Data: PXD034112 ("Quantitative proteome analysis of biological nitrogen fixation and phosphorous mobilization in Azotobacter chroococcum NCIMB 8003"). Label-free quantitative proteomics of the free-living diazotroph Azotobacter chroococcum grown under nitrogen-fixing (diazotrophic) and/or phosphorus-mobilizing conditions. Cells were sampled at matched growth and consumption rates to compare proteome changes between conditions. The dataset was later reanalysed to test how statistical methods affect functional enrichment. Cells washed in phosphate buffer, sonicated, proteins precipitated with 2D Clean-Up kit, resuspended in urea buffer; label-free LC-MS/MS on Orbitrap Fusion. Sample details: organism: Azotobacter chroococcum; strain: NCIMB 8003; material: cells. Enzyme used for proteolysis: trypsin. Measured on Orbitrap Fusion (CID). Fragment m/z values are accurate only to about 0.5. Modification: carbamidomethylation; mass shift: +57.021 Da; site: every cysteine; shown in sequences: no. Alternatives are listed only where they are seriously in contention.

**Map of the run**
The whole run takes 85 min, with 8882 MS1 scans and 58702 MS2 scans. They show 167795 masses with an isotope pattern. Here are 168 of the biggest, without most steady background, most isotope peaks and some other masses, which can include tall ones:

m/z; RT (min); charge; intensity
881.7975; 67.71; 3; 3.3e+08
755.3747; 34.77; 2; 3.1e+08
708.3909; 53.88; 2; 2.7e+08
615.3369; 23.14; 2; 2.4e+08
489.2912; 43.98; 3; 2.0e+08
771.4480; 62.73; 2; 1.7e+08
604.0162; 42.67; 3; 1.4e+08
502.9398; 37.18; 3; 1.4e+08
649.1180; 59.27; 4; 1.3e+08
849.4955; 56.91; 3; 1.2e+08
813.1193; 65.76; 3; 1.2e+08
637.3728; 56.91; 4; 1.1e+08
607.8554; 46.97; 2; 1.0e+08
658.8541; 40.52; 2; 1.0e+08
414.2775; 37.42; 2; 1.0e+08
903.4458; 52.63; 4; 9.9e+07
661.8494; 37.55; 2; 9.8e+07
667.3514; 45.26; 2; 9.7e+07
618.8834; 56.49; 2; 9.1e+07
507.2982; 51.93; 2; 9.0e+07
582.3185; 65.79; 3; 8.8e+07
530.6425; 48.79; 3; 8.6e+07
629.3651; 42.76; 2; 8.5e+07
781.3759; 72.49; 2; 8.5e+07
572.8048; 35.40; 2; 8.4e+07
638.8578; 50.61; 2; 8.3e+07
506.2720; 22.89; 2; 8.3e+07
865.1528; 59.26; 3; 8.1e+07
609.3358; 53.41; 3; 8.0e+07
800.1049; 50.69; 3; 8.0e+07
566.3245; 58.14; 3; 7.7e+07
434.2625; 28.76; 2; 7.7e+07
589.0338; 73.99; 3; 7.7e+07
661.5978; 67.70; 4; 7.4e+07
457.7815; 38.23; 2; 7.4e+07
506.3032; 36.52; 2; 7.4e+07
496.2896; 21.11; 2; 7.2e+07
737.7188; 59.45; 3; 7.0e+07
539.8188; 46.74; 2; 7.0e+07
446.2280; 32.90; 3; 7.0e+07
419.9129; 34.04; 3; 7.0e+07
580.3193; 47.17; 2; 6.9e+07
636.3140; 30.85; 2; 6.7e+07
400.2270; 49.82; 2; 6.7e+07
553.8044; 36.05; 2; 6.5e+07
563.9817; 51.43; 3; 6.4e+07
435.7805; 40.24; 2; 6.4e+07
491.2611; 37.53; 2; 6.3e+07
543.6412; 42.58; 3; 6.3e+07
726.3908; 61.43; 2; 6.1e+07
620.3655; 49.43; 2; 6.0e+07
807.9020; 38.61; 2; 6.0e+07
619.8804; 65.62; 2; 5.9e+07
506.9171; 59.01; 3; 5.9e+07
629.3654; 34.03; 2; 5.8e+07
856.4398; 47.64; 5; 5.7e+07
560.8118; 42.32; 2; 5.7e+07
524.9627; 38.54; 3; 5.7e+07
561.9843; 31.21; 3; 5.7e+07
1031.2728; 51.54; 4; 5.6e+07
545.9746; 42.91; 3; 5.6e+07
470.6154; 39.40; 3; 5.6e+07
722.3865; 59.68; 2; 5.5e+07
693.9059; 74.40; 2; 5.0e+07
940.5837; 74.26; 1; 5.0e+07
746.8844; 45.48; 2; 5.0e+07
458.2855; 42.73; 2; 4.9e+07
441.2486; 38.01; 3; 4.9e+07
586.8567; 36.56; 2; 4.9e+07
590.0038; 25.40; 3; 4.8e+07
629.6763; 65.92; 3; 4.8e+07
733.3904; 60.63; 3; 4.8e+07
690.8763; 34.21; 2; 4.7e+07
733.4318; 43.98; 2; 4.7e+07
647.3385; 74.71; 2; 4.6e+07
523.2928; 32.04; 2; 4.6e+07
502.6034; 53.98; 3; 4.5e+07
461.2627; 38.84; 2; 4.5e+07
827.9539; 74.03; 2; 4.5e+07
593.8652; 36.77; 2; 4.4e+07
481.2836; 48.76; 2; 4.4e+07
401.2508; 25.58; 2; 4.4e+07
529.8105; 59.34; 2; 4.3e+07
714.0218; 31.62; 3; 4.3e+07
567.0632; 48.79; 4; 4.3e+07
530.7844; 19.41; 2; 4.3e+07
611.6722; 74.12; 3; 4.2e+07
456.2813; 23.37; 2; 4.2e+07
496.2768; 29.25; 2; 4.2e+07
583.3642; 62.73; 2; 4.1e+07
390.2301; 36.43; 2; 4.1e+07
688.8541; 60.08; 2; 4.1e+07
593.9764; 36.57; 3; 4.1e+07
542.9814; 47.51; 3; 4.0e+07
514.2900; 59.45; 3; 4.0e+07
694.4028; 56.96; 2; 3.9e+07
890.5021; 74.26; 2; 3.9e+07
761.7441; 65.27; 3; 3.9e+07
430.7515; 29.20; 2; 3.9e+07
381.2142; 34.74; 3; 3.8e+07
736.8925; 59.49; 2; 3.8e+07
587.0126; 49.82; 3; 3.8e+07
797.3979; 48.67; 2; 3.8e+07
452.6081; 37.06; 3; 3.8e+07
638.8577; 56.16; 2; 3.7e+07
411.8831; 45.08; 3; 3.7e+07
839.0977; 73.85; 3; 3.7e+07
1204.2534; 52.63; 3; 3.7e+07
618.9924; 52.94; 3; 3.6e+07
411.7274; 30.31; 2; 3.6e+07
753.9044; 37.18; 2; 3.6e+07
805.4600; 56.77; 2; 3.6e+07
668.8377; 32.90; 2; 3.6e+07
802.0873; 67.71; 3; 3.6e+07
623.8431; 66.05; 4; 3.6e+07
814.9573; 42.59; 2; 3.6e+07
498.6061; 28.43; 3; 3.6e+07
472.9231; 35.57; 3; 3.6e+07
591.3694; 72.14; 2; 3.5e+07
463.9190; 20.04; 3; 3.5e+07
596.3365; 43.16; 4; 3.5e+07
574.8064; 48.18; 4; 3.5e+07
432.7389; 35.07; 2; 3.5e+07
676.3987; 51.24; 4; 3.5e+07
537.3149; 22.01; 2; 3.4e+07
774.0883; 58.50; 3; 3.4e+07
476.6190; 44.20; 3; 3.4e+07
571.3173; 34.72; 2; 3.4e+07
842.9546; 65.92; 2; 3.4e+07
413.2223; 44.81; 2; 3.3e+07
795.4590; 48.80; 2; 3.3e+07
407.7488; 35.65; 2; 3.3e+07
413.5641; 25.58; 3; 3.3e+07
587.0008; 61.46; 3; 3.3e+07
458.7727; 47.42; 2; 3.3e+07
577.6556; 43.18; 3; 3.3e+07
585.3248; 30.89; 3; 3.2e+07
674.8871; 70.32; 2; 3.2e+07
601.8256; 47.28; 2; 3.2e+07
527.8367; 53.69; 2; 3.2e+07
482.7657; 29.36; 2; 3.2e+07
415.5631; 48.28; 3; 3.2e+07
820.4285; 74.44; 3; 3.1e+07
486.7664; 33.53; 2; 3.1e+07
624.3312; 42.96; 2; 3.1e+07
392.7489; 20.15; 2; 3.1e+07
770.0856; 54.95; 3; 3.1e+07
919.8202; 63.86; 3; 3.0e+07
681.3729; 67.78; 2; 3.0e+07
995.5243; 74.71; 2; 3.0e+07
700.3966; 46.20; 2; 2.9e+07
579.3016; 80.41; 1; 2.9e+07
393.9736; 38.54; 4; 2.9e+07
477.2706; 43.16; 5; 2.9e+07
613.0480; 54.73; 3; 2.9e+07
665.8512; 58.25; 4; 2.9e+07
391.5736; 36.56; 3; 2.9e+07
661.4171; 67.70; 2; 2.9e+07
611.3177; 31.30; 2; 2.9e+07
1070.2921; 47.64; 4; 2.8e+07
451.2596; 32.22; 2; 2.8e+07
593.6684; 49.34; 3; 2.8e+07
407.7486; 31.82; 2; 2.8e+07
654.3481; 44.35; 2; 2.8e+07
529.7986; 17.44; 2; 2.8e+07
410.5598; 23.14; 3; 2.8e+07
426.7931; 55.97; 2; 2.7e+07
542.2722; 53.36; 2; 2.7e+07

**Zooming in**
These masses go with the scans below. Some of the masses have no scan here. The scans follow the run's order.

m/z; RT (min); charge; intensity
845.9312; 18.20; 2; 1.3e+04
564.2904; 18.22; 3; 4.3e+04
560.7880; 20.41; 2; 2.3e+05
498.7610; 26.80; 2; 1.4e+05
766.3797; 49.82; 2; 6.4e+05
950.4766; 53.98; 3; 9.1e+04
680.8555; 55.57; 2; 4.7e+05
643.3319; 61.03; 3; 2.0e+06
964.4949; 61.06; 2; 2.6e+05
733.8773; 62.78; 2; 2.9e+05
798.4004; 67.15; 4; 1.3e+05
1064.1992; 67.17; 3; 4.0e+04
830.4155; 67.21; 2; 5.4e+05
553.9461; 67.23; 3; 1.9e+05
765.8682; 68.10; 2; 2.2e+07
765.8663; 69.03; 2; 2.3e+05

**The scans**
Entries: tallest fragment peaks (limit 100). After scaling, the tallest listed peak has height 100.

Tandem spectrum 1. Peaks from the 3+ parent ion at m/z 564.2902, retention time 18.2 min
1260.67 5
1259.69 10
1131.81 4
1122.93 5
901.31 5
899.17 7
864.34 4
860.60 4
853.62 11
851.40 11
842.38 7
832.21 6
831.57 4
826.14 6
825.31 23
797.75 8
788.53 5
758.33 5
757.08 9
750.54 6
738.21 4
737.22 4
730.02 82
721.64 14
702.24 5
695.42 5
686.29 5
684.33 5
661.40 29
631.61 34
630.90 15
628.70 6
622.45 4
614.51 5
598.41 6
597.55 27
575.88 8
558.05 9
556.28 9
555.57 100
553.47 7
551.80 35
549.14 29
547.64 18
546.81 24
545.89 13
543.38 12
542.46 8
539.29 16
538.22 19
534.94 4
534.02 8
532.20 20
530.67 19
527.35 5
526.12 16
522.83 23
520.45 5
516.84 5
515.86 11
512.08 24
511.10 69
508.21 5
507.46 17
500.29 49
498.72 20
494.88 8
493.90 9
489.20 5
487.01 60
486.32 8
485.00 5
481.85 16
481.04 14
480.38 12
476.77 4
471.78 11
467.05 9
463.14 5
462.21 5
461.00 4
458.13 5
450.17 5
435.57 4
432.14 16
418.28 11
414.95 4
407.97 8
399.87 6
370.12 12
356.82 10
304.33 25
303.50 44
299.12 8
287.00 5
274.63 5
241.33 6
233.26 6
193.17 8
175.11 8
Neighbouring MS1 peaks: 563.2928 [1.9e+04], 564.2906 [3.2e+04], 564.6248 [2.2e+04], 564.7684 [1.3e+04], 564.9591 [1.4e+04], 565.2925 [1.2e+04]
Ions assigned:
m/z 175.11: y1
m/z 303.50: y2
m/z 631.61: y5
m/z 831.57: y7
m/z 1122.93: y9
m/z 597.55: y10 2+
m/z 661.40: y11 2+
m/z 730.02: y12 2+
m/z 233.26: b2
m/z 860.60: b7
m/z 1131.81: b10
m/z 1259.69: b11
m/z 542.46: y4-H2O
m/z 614.51: y5-NH3
m/z 480.38: y8 2+ or b4-H2O
m/z 1260.67: b11 isotope
Suggested sequence: TMHKAYQEAAQEKR
Estimated probability: 99%
Runners-up: nothing close

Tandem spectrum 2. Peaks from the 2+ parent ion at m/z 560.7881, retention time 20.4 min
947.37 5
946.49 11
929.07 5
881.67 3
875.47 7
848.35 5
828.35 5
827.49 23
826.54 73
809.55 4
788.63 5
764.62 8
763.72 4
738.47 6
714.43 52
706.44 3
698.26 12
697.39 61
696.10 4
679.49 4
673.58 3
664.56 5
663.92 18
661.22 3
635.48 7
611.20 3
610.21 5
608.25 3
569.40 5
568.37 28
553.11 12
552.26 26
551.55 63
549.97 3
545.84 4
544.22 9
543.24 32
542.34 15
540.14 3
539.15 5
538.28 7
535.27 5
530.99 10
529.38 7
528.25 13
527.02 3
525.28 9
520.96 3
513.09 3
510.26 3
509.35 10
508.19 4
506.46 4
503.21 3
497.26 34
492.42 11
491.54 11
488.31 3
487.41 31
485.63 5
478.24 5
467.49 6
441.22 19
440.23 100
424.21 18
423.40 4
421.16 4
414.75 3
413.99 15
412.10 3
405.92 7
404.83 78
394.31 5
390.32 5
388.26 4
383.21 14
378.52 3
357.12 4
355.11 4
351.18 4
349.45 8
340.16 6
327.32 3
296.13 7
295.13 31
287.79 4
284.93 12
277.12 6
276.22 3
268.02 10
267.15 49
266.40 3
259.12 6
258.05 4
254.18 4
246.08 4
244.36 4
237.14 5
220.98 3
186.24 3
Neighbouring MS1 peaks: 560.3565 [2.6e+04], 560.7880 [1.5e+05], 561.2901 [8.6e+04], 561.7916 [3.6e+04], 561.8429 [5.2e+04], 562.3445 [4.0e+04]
Ions assigned:
m/z 246.08: y2
m/z 383.21: y3
m/z 440.23: y4
m/z 568.37: y5
m/z 284.93: y5 2+
m/z 697.39: y6
m/z 349.45: y6 2+
m/z 826.54: y7
m/z 413.99: y7 2+
m/z 487.41: y8 2+
m/z 295.13: b2
m/z 424.21: b3
m/z 875.47: b7
m/z 946.49: b8
m/z 277.12: b2-H2O
m/z 535.27: b4-H2O
m/z 267.15: a2
m/z 525.28: a4
m/z 551.55: p-H2O 2+
m/z 441.22: y4 isotope
m/z 569.40: y5 isotope
m/z 698.26: y6 isotope
m/z 827.49: y7 isotope
m/z 947.37: b8 isotope
Suggested sequence: FFEEKGHAR
Estimated probability: 99%
Runners-up: nothing close

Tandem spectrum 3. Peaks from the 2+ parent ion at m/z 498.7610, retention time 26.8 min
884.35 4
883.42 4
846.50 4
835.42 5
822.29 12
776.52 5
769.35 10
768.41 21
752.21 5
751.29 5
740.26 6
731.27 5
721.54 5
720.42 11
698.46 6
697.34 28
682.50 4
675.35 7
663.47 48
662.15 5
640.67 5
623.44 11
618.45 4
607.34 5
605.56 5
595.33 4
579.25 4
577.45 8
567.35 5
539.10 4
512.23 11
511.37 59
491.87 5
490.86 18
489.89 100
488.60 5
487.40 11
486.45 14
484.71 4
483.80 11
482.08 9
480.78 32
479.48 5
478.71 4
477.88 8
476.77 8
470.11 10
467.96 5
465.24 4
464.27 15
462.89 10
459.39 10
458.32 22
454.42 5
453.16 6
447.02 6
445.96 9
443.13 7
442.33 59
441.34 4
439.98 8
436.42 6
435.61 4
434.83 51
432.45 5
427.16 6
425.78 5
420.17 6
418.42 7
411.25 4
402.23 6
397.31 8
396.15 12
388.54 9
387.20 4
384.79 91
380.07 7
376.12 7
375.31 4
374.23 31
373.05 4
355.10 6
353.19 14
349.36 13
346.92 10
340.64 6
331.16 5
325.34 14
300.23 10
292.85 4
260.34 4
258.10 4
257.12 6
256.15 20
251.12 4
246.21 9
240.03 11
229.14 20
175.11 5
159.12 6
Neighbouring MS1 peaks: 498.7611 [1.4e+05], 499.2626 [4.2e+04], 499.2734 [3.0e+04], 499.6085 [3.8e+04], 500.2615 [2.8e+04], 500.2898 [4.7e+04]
Ions assigned:
m/z 175.11: y1
m/z 246.21: y2
m/z 374.23: y3
m/z 511.37: y4
m/z 256.15: y4 2+
m/z 697.34: y5
m/z 349.36: y5 2+
m/z 768.41: y6
m/z 384.79: y6 2+
m/z 883.42: y7
m/z 442.33: y7 2+
m/z 229.14: b2
m/z 300.23: b3
m/z 623.44: b5
m/z 822.29: b7
m/z 489.89: p-H2O 2+
m/z 159.12: imm(W)
m/z 375.31: y3 isotope
m/z 512.23: y4 isotope
m/z 698.46: y5 isotope
m/z 769.35: y6 isotope
Suggested sequence: IDAWHQAR
Estimated probability: 99%
Runners-up: nothing close

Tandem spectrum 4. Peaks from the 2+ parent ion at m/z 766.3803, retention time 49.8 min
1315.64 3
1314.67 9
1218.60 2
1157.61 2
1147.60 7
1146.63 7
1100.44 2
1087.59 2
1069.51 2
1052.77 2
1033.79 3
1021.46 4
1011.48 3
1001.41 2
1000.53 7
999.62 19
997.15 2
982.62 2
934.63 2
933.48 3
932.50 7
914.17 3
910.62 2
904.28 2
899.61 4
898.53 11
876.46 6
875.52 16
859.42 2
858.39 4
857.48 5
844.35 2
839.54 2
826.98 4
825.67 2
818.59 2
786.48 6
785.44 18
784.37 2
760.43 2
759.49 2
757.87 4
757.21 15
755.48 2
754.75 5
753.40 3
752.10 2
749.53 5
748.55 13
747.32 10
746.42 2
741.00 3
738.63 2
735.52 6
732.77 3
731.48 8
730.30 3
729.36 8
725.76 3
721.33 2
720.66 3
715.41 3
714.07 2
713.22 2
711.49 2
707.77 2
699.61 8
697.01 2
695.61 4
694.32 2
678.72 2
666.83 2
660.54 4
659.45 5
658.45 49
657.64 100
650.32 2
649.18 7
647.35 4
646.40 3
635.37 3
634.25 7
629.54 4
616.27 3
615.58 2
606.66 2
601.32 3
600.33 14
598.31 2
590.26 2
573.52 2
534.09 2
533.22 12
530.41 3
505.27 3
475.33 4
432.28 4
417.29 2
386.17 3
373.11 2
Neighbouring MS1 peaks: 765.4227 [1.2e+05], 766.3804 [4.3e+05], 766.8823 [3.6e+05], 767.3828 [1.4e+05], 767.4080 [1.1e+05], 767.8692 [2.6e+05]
Ions assigned:
m/z 432.28: y4
m/z 600.33: y6
m/z 785.44: y8
m/z 898.53: y9
m/z 999.62: y10
m/z 1146.63: y11
m/z 1314.67: y13
m/z 657.64: y13 2+
m/z 386.17: b4
m/z 533.22: b5
m/z 634.25: b6
m/z 747.32: b7
m/z 875.52: b8
m/z 932.50: b9
m/z 1157.61: b12
m/z 982.62: y10-NH3
m/z 616.27: b6-H2O
m/z 729.36: b7-H2O
m/z 857.48: b8-H2O
m/z 1011.48: b10-H2O
m/z 505.27: a5
m/z 757.21: p-H2O 2+
m/z 534.09: b5 isotope
m/z 601.32: y6 isotope
m/z 635.37: b6 isotope
m/z 730.30: b7-H2O isotope
m/z 786.48: y8 isotope
m/z 876.46: b8 isotope
m/z 899.61: y9 isotope
m/z 933.48: b9 isotope
m/z 1000.53: y10 isotope
m/z 1315.64: y13 isotope
Suggested sequence: GCPAFTLQGPAGEAR
Estimated probability: 99%
Runners-up: nothing close

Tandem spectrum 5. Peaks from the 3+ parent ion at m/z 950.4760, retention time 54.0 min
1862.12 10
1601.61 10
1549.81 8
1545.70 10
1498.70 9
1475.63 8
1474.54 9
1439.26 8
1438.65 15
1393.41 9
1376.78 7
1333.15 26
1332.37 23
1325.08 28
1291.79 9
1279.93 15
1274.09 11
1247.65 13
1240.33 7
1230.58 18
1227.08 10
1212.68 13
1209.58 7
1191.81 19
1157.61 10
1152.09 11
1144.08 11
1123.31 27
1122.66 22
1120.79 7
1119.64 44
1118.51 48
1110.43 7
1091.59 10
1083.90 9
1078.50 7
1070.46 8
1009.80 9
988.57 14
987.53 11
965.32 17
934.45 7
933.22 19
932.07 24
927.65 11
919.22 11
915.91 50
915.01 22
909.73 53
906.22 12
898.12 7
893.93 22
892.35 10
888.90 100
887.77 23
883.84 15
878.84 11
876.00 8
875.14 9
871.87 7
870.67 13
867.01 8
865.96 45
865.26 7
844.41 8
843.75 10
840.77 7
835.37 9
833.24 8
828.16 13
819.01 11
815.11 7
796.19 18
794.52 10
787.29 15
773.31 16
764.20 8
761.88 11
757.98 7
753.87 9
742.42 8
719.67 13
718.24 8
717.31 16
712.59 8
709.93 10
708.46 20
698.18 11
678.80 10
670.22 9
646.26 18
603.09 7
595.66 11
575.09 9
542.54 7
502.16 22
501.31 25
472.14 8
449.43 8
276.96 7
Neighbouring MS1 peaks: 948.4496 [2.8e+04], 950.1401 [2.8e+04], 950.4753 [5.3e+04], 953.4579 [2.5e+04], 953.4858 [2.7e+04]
Ions assigned:
m/z 575.09: y5
m/z 646.26: y6
m/z 1118.51: y10
m/z 1247.65: y11
m/z 1110.43: y19 2+
m/z 1191.81: y20 2+
m/z 1227.08: y21 2+
m/z 1332.37: y23 2+
m/z 888.90: y23 3+
m/z 987.53: b9
m/z 1601.61: b14
m/z 865.96: b15 2+
m/z 892.35: b24 3+
m/z 1230.58: b22 2+ or y11-NH3
Suggested sequence: GQPLAYNKDNQEDKEPLFDAADTLR as its M+1 isotope
Estimated probability: 85%
Runners-up: none of these, probability 15%

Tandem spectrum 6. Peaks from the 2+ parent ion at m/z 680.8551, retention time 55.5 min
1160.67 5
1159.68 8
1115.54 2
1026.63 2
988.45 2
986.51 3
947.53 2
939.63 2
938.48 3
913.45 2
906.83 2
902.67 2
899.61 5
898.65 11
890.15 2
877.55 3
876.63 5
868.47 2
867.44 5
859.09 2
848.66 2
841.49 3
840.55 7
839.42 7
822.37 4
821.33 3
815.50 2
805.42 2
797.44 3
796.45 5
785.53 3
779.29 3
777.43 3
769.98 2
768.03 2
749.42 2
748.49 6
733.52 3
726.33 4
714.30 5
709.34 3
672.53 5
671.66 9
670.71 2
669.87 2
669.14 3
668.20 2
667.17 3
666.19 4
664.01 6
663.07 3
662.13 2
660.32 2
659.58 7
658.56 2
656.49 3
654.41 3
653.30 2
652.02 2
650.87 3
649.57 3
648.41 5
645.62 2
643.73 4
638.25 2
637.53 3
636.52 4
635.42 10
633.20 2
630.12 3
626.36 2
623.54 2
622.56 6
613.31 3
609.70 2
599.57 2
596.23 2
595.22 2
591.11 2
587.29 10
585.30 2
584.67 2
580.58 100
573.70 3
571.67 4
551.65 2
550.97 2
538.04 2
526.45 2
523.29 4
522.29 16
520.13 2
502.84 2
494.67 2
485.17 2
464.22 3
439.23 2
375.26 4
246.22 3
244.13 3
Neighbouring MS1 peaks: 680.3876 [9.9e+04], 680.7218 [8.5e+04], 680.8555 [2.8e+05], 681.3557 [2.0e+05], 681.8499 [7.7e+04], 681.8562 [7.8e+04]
Ions assigned:
m/z 246.22: y2
m/z 375.26: y3
m/z 522.29: y4
m/z 635.42: y5
m/z 748.49: y6
m/z 876.63: y7
m/z 947.53: y8
m/z 1159.68: y10
m/z 580.58: y10 2+
m/z 485.17: b5
m/z 613.31: b6
m/z 726.33: b7
m/z 839.42: b8
m/z 986.51: b9
m/z 595.22: b6-H2O
m/z 709.34: b7-NH3
m/z 822.37: b8-NH3
m/z 671.66: p-H2O 2+
m/z 523.29: y4 isotope
m/z 636.52: y5 isotope
m/z 749.42: y6 isotope
m/z 877.55: y7 isotope
m/z 1160.67: y10 isotope
Suggested sequence: SNPDAQLIFEAR
Estimated probability: 99%
Runners-up: nothing close

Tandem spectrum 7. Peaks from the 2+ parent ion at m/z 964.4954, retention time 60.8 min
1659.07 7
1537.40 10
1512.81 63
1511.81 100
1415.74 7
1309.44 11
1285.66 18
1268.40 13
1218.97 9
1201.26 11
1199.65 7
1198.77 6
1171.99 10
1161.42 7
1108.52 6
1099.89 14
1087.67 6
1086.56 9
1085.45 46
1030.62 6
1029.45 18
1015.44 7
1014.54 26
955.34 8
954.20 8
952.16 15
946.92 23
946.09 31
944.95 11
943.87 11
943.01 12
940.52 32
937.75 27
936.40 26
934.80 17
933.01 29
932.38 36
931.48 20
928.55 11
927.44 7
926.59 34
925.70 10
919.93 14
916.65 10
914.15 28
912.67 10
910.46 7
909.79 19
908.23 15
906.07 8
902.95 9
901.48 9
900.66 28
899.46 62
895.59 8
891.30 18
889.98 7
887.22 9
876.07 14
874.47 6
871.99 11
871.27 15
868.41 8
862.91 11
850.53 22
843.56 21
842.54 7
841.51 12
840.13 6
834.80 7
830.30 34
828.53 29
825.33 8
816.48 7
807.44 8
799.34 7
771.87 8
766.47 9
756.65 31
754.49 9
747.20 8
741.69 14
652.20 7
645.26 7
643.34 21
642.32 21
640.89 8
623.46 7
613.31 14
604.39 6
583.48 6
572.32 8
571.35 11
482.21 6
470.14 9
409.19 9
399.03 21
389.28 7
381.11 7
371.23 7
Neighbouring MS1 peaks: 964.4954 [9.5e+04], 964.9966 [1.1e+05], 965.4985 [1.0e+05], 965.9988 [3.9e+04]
Ions assigned:
m/z 470.14: y3
m/z 571.35: y4
m/z 642.32: y5
m/z 899.46: y8
m/z 1014.54: y9
m/z 1085.45: y10
m/z 1198.77: y11
m/z 1285.66: y12
m/z 1511.81: y14
m/z 756.65: y14 2+
m/z 830.30: y15 2+
m/z 643.34: b6
m/z 843.56: b8
m/z 1029.45: b10
m/z 825.33: b8-H2O
m/z 389.28: a4
m/z 900.66: y8 isotope
m/z 1015.44: y9 isotope
m/z 1030.62: b10 isotope
m/z 1512.81: y14 isotope
Suggested sequence: APTFPESIADGTVATWHK
Estimated probability: 99%
Runners-up: nothing close

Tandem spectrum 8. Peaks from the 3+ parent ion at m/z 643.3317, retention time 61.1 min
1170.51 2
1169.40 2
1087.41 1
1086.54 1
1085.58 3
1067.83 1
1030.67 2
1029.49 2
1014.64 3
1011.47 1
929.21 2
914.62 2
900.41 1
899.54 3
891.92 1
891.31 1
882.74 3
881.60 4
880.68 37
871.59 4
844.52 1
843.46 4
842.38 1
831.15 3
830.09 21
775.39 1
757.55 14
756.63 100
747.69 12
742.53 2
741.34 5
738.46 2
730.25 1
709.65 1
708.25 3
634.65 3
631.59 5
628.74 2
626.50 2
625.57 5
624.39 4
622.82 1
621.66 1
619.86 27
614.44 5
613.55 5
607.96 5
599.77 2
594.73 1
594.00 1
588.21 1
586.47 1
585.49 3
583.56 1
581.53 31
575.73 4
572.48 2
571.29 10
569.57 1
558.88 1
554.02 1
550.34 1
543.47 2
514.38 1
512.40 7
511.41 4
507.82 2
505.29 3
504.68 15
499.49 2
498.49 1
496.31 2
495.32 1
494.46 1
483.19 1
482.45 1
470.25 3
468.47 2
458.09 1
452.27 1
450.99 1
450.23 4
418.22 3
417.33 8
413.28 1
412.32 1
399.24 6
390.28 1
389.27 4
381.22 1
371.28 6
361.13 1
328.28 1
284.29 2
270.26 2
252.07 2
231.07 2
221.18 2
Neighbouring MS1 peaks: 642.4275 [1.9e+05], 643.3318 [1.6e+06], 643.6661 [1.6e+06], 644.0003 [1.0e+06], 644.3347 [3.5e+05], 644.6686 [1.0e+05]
Same neutral mass as scan 7, in a different charge state and at about the same time. Recurring here: scan 7's b10, y3, y4, y8, y9, y10, y14 2+ and y15 2+.
Ions assigned:
m/z 470.25: y3
m/z 571.29: y4
m/z 741.34: y6
m/z 371.28: y6 2+
m/z 899.54: y8
m/z 1014.64: y9
m/z 1085.58: y10
m/z 543.47: y10 2+
m/z 599.77: y11 2+
m/z 756.63: y14 2+
m/z 504.68: y14 3+
m/z 830.09: y15 2+
m/z 880.68: y16 2+
m/z 929.21: y17 2+
m/z 619.86: y17 3+
m/z 417.33: b4
m/z 843.46: b8
m/z 1029.49: b10
m/z 624.39: y5-H2O
m/z 581.53: y16-H2O 3+
m/z 399.24: b4-H2O
m/z 496.31: b5-H2O
m/z 747.69: y14-H2O 2+ or y14-NH3 2+
m/z 418.22: b4 isotope
m/z 572.48: y4 isotope
m/z 742.53: y6 isotope
m/z 844.52: b8 isotope
m/z 900.41: y8 isotope
m/z 1030.67: b10 isotope
Suggested sequence: APTFPESIADGTVATWHK
Estimated probability: 99%
Runners-up: nothing close

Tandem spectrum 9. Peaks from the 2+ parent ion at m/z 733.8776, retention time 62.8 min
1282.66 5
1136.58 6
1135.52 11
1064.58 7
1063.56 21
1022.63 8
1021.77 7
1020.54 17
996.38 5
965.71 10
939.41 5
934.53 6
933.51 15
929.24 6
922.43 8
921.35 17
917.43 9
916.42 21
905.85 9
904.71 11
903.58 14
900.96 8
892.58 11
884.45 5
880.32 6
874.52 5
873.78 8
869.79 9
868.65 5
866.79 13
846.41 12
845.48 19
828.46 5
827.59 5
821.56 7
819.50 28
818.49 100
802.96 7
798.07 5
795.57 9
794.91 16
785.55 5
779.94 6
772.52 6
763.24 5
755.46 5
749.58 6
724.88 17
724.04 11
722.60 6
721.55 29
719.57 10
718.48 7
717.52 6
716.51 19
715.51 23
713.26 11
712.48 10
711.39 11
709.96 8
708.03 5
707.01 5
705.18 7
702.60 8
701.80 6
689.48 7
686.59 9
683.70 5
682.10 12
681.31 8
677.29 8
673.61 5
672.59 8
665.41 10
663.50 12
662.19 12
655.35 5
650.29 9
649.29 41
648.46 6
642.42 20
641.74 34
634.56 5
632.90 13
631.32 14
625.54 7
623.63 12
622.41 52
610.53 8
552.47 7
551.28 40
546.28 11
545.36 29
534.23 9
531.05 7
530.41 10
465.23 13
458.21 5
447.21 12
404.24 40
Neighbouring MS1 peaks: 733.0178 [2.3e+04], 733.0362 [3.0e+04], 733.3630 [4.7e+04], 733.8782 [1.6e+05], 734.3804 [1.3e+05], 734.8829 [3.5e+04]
Ions assigned:
m/z 404.24: y3
m/z 551.28: y4
m/z 622.41: y5
m/z 721.55: y6
m/z 818.49: y7
m/z 933.51: y8
m/z 1020.54: y9
m/z 1135.52: y10
m/z 1282.66: y11
m/z 641.74: y11 2+
m/z 447.21: b4
m/z 534.23: b5
m/z 649.29: b6
m/z 845.48: b8
m/z 916.42: b9
m/z 1063.56: b10
m/z 631.32: b6-H2O
m/z 724.88: p-H2O 2+
m/z 552.47: y4 isotope
m/z 650.29: b6 isotope
m/z 722.60: y6 isotope
m/z 819.50: y7 isotope
m/z 846.41: b8 isotope
m/z 917.43: b9 isotope
m/z 934.53: y8 isotope
m/z 1064.58: b10 isotope
Suggested sequence: LAFDSDPVAFTQR
Estimated probability: 99%
Runners-up: nothing close

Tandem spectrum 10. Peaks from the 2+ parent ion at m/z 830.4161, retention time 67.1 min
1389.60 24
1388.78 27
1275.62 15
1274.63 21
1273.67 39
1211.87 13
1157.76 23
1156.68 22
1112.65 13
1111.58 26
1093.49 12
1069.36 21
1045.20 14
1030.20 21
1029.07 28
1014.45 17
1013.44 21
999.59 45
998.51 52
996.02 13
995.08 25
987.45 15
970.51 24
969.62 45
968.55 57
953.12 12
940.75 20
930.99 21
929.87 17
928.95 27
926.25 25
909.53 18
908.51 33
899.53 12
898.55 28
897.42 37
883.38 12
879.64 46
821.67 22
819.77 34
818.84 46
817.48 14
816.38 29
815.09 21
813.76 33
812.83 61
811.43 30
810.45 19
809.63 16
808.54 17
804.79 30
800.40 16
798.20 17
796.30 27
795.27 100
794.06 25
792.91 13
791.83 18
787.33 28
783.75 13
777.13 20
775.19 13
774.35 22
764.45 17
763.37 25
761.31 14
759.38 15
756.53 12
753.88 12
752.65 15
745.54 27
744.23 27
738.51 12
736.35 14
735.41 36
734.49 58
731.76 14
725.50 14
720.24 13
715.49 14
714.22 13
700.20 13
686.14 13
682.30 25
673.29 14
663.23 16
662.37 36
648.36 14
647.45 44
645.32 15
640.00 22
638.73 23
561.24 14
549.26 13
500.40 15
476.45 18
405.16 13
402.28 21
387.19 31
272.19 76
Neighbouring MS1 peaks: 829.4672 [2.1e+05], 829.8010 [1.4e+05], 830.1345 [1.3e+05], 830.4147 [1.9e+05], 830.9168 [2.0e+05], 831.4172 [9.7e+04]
Ions assigned:
m/z 272.19: y2
m/z 387.19: y3
m/z 500.40: y4
m/z 647.45: y5
m/z 734.49: y6
m/z 897.42: y7
m/z 998.51: y8
m/z 1111.58: y9
m/z 549.26: b5
m/z 662.37: b6
m/z 763.37: b7
m/z 1013.44: b9
m/z 1273.67: b11
m/z 645.32: b6-NH3
m/z 821.67: p-H2O 2+
m/z 648.36: y5 isotope
m/z 663.23: b6 isotope
m/z 735.41: y6 isotope
m/z 1014.45: b9 isotope
m/z 1112.65: y9 isotope
m/z 1274.63: b11 isotope
Suggested sequence: GYQEAITYSFIDPR
Estimated probability: 99%
Runners-up: nothing close

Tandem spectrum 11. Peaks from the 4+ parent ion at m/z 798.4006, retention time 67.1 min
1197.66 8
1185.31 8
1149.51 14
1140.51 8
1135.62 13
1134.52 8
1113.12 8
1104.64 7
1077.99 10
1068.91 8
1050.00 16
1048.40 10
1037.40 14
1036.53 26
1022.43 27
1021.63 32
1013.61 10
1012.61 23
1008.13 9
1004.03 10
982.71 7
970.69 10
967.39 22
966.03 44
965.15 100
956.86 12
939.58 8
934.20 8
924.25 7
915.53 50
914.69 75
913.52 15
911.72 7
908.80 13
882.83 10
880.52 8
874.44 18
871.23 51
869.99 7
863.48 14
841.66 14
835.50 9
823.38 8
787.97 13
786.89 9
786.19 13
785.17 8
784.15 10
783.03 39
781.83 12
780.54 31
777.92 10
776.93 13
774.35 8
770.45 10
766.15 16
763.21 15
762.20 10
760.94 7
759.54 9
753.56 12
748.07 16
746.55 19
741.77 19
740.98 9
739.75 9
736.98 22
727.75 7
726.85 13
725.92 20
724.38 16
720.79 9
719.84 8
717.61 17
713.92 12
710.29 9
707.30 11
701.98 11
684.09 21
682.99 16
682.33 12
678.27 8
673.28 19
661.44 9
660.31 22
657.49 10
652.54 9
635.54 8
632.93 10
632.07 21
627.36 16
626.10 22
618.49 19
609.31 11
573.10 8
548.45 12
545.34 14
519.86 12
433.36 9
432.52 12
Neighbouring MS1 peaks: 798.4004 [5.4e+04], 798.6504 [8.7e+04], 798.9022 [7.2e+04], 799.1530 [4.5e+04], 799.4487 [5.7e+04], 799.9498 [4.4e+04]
Ions assigned:
m/z 545.34: y5
m/z 660.31: y6
m/z 823.38: y7
m/z 880.52: y8
m/z 967.39: y9
m/z 871.23: y16 2+
m/z 914.69: y17 2+
m/z 965.15: y18 2+
m/z 1077.99: y20 2+
m/z 1134.52: y21 2+
m/z 609.31: b5
m/z 1036.53: b10
m/z 1149.51: b11
m/z 725.92: b14 2+
m/z 970.69: b18 2+
m/z 1048.40: b20 2+
m/z 939.58: b27 3+
m/z 1021.63: y19 2+ or y29 3+
m/z 661.44: y6 isotope
m/z 1037.40: b10 isotope
Suggested sequence: KMEGYGAGEILLTSMDQDGVKSGYDLGVTR
Estimated probability: 99%
Runners-up: nothing close

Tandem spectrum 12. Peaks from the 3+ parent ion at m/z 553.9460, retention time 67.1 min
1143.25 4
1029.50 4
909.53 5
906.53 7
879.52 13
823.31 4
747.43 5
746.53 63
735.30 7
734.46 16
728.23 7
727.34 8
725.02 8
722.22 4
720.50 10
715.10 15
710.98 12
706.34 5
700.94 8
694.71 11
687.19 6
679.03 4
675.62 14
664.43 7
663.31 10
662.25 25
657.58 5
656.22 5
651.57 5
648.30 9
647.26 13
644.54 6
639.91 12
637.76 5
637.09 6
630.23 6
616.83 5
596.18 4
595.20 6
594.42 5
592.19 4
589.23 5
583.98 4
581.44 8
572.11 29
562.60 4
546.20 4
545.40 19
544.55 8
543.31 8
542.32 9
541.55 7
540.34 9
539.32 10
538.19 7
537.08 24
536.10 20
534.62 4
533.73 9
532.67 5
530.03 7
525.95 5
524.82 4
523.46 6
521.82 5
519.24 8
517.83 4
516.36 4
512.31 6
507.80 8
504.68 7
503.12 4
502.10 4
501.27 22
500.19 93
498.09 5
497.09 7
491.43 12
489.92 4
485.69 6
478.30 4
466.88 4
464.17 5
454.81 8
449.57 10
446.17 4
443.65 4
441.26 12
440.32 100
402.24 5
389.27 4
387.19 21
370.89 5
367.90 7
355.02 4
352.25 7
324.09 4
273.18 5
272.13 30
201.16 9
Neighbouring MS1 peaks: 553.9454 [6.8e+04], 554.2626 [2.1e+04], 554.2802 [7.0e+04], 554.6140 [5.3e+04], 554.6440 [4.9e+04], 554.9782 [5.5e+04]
Same neutral mass as scan 10, at another charge and at about the same time. Recurring here: that scan's b6, y2, y3, y4 and y5.
Ions assigned:
m/z 272.13: y2
m/z 387.19: y3
m/z 500.19: y4
m/z 647.26: y5
m/z 449.57: y7 2+
m/z 720.50: y12 2+
m/z 662.25: b6
m/z 694.71: b12 2+
m/z 440.32: y7-H2O 2+
m/z 734.46: y6 or b13-H2O 2+
m/z 501.27: y4 isotope
m/z 663.31: b6 isotope
Suggested sequence: GYQEAITYSFIDPR
Estimated probability: 99%
Runners-up: nothing close

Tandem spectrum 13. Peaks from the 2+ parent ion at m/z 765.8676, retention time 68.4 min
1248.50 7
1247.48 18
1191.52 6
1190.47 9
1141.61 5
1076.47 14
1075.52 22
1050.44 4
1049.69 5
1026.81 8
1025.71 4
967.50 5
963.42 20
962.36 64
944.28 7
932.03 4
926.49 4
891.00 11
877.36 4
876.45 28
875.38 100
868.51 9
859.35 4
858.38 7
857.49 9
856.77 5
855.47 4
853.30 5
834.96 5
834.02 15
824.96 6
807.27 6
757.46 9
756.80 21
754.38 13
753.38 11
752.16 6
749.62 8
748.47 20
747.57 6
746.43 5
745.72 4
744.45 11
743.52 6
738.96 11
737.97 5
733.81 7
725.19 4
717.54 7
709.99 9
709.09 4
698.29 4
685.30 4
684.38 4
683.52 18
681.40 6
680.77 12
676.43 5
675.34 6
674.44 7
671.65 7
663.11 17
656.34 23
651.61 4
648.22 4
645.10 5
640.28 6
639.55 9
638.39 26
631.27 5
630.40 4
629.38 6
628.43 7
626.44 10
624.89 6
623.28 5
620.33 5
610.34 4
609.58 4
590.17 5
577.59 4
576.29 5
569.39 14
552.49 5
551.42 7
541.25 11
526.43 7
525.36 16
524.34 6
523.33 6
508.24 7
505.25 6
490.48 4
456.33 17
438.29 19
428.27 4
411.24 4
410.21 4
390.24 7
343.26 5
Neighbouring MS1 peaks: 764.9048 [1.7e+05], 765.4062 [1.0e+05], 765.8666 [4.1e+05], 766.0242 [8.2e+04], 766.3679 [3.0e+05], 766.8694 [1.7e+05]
Ions assigned:
m/z 390.24: y3
m/z 505.25: y4
m/z 576.29: y5
m/z 663.11: y6
m/z 875.38: y8
m/z 962.36: y9
m/z 1075.52: y10
m/z 1190.47: y11
m/z 1247.48: y12
m/z 680.77: y13 2+
m/z 456.33: b5
m/z 569.39: b6
m/z 656.34: b7
m/z 753.38: b8
m/z 868.51: b9
m/z 1141.61: b12
m/z 683.52: b14 2+
m/z 638.39: b7-H2O
m/z 428.27: a5
m/z 541.25: a6
m/z 438.29: b5-H2O or y8 2+
m/z 756.80: p-H2O 2+
m/z 639.55: b7-H2O isotope
m/z 876.45: y8 isotope
m/z 963.42: y9 isotope
m/z 1076.47: y10 isotope
m/z 1191.52: y11 isotope
m/z 1248.50: y12 isotope
Suggested sequence: LGIGDLSPDSADHSF
Estimated probability: 99%
Runners-up: nothing close

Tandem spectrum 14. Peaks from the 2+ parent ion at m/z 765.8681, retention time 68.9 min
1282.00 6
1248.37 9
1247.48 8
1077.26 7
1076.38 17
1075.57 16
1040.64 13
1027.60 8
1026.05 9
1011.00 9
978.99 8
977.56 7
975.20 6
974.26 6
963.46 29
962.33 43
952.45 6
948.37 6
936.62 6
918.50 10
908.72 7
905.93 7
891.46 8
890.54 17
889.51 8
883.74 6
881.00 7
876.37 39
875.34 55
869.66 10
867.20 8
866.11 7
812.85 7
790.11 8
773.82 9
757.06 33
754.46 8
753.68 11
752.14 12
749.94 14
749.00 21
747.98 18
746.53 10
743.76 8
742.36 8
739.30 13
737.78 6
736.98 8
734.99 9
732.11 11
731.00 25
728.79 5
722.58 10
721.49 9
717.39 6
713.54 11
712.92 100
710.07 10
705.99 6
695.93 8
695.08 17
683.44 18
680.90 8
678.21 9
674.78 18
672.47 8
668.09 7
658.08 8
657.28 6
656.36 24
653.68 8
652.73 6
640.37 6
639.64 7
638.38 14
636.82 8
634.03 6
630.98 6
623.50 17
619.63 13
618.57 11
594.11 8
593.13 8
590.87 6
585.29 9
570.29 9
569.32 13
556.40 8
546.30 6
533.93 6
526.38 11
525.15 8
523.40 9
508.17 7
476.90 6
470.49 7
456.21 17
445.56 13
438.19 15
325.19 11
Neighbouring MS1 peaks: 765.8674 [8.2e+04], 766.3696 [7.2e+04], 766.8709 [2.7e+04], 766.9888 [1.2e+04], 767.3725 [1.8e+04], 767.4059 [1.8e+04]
The same precursor as scan 13. Shared peaks include that scan's b5, b6, b7, y8, y9, y10, y12 and y13 2+.
Ions assigned:
m/z 875.34: y8
m/z 962.33: y9
m/z 1075.57: y10
m/z 1247.48: y12
m/z 680.90: y13 2+
m/z 456.21: b5
m/z 569.32: b6
m/z 656.36: b7
m/z 638.38: b7-H2O
m/z 438.19: b5-H2O or y8 2+
m/z 757.06: p-H2O 2+
m/z 657.28: b7 isotope
m/z 876.37: y8 isotope
m/z 963.46: y9 isotope
Suggested sequence: LGIGDLSPDSADHSF
Estimated probability: 99%
Runners-up: nothing close

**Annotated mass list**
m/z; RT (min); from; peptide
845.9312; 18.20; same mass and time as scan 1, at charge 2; TMHKAYQEAAQEKR
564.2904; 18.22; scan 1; TMHKAYQEAAQEKR
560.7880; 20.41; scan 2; FFEEKGHAR
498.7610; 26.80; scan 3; IDAWHQAR
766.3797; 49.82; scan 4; GCPAFTLQGPAGEAR
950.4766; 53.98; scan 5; GQPLAYNKDNQEDKEPLFDAADTLR as its M+1 isotope
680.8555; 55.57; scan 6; SNPDAQLIFEAR
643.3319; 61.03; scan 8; APTFPESIADGTVATWHK
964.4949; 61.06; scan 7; APTFPESIADGTVATWHK
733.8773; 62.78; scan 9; LAFDSDPVAFTQR
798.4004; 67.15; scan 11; KMEGYGAGEILLTSMDQDGVKSGYDLGVTR
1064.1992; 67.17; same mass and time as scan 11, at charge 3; KMEGYGAGEILLTSMDQDGVKSGYDLGVTR
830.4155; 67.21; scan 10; GYQEAITYSFIDPR
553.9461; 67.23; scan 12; GYQEAITYSFIDPR
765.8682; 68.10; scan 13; LGIGDLSPDSADHSF
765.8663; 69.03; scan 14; LGIGDLSPDSADHSF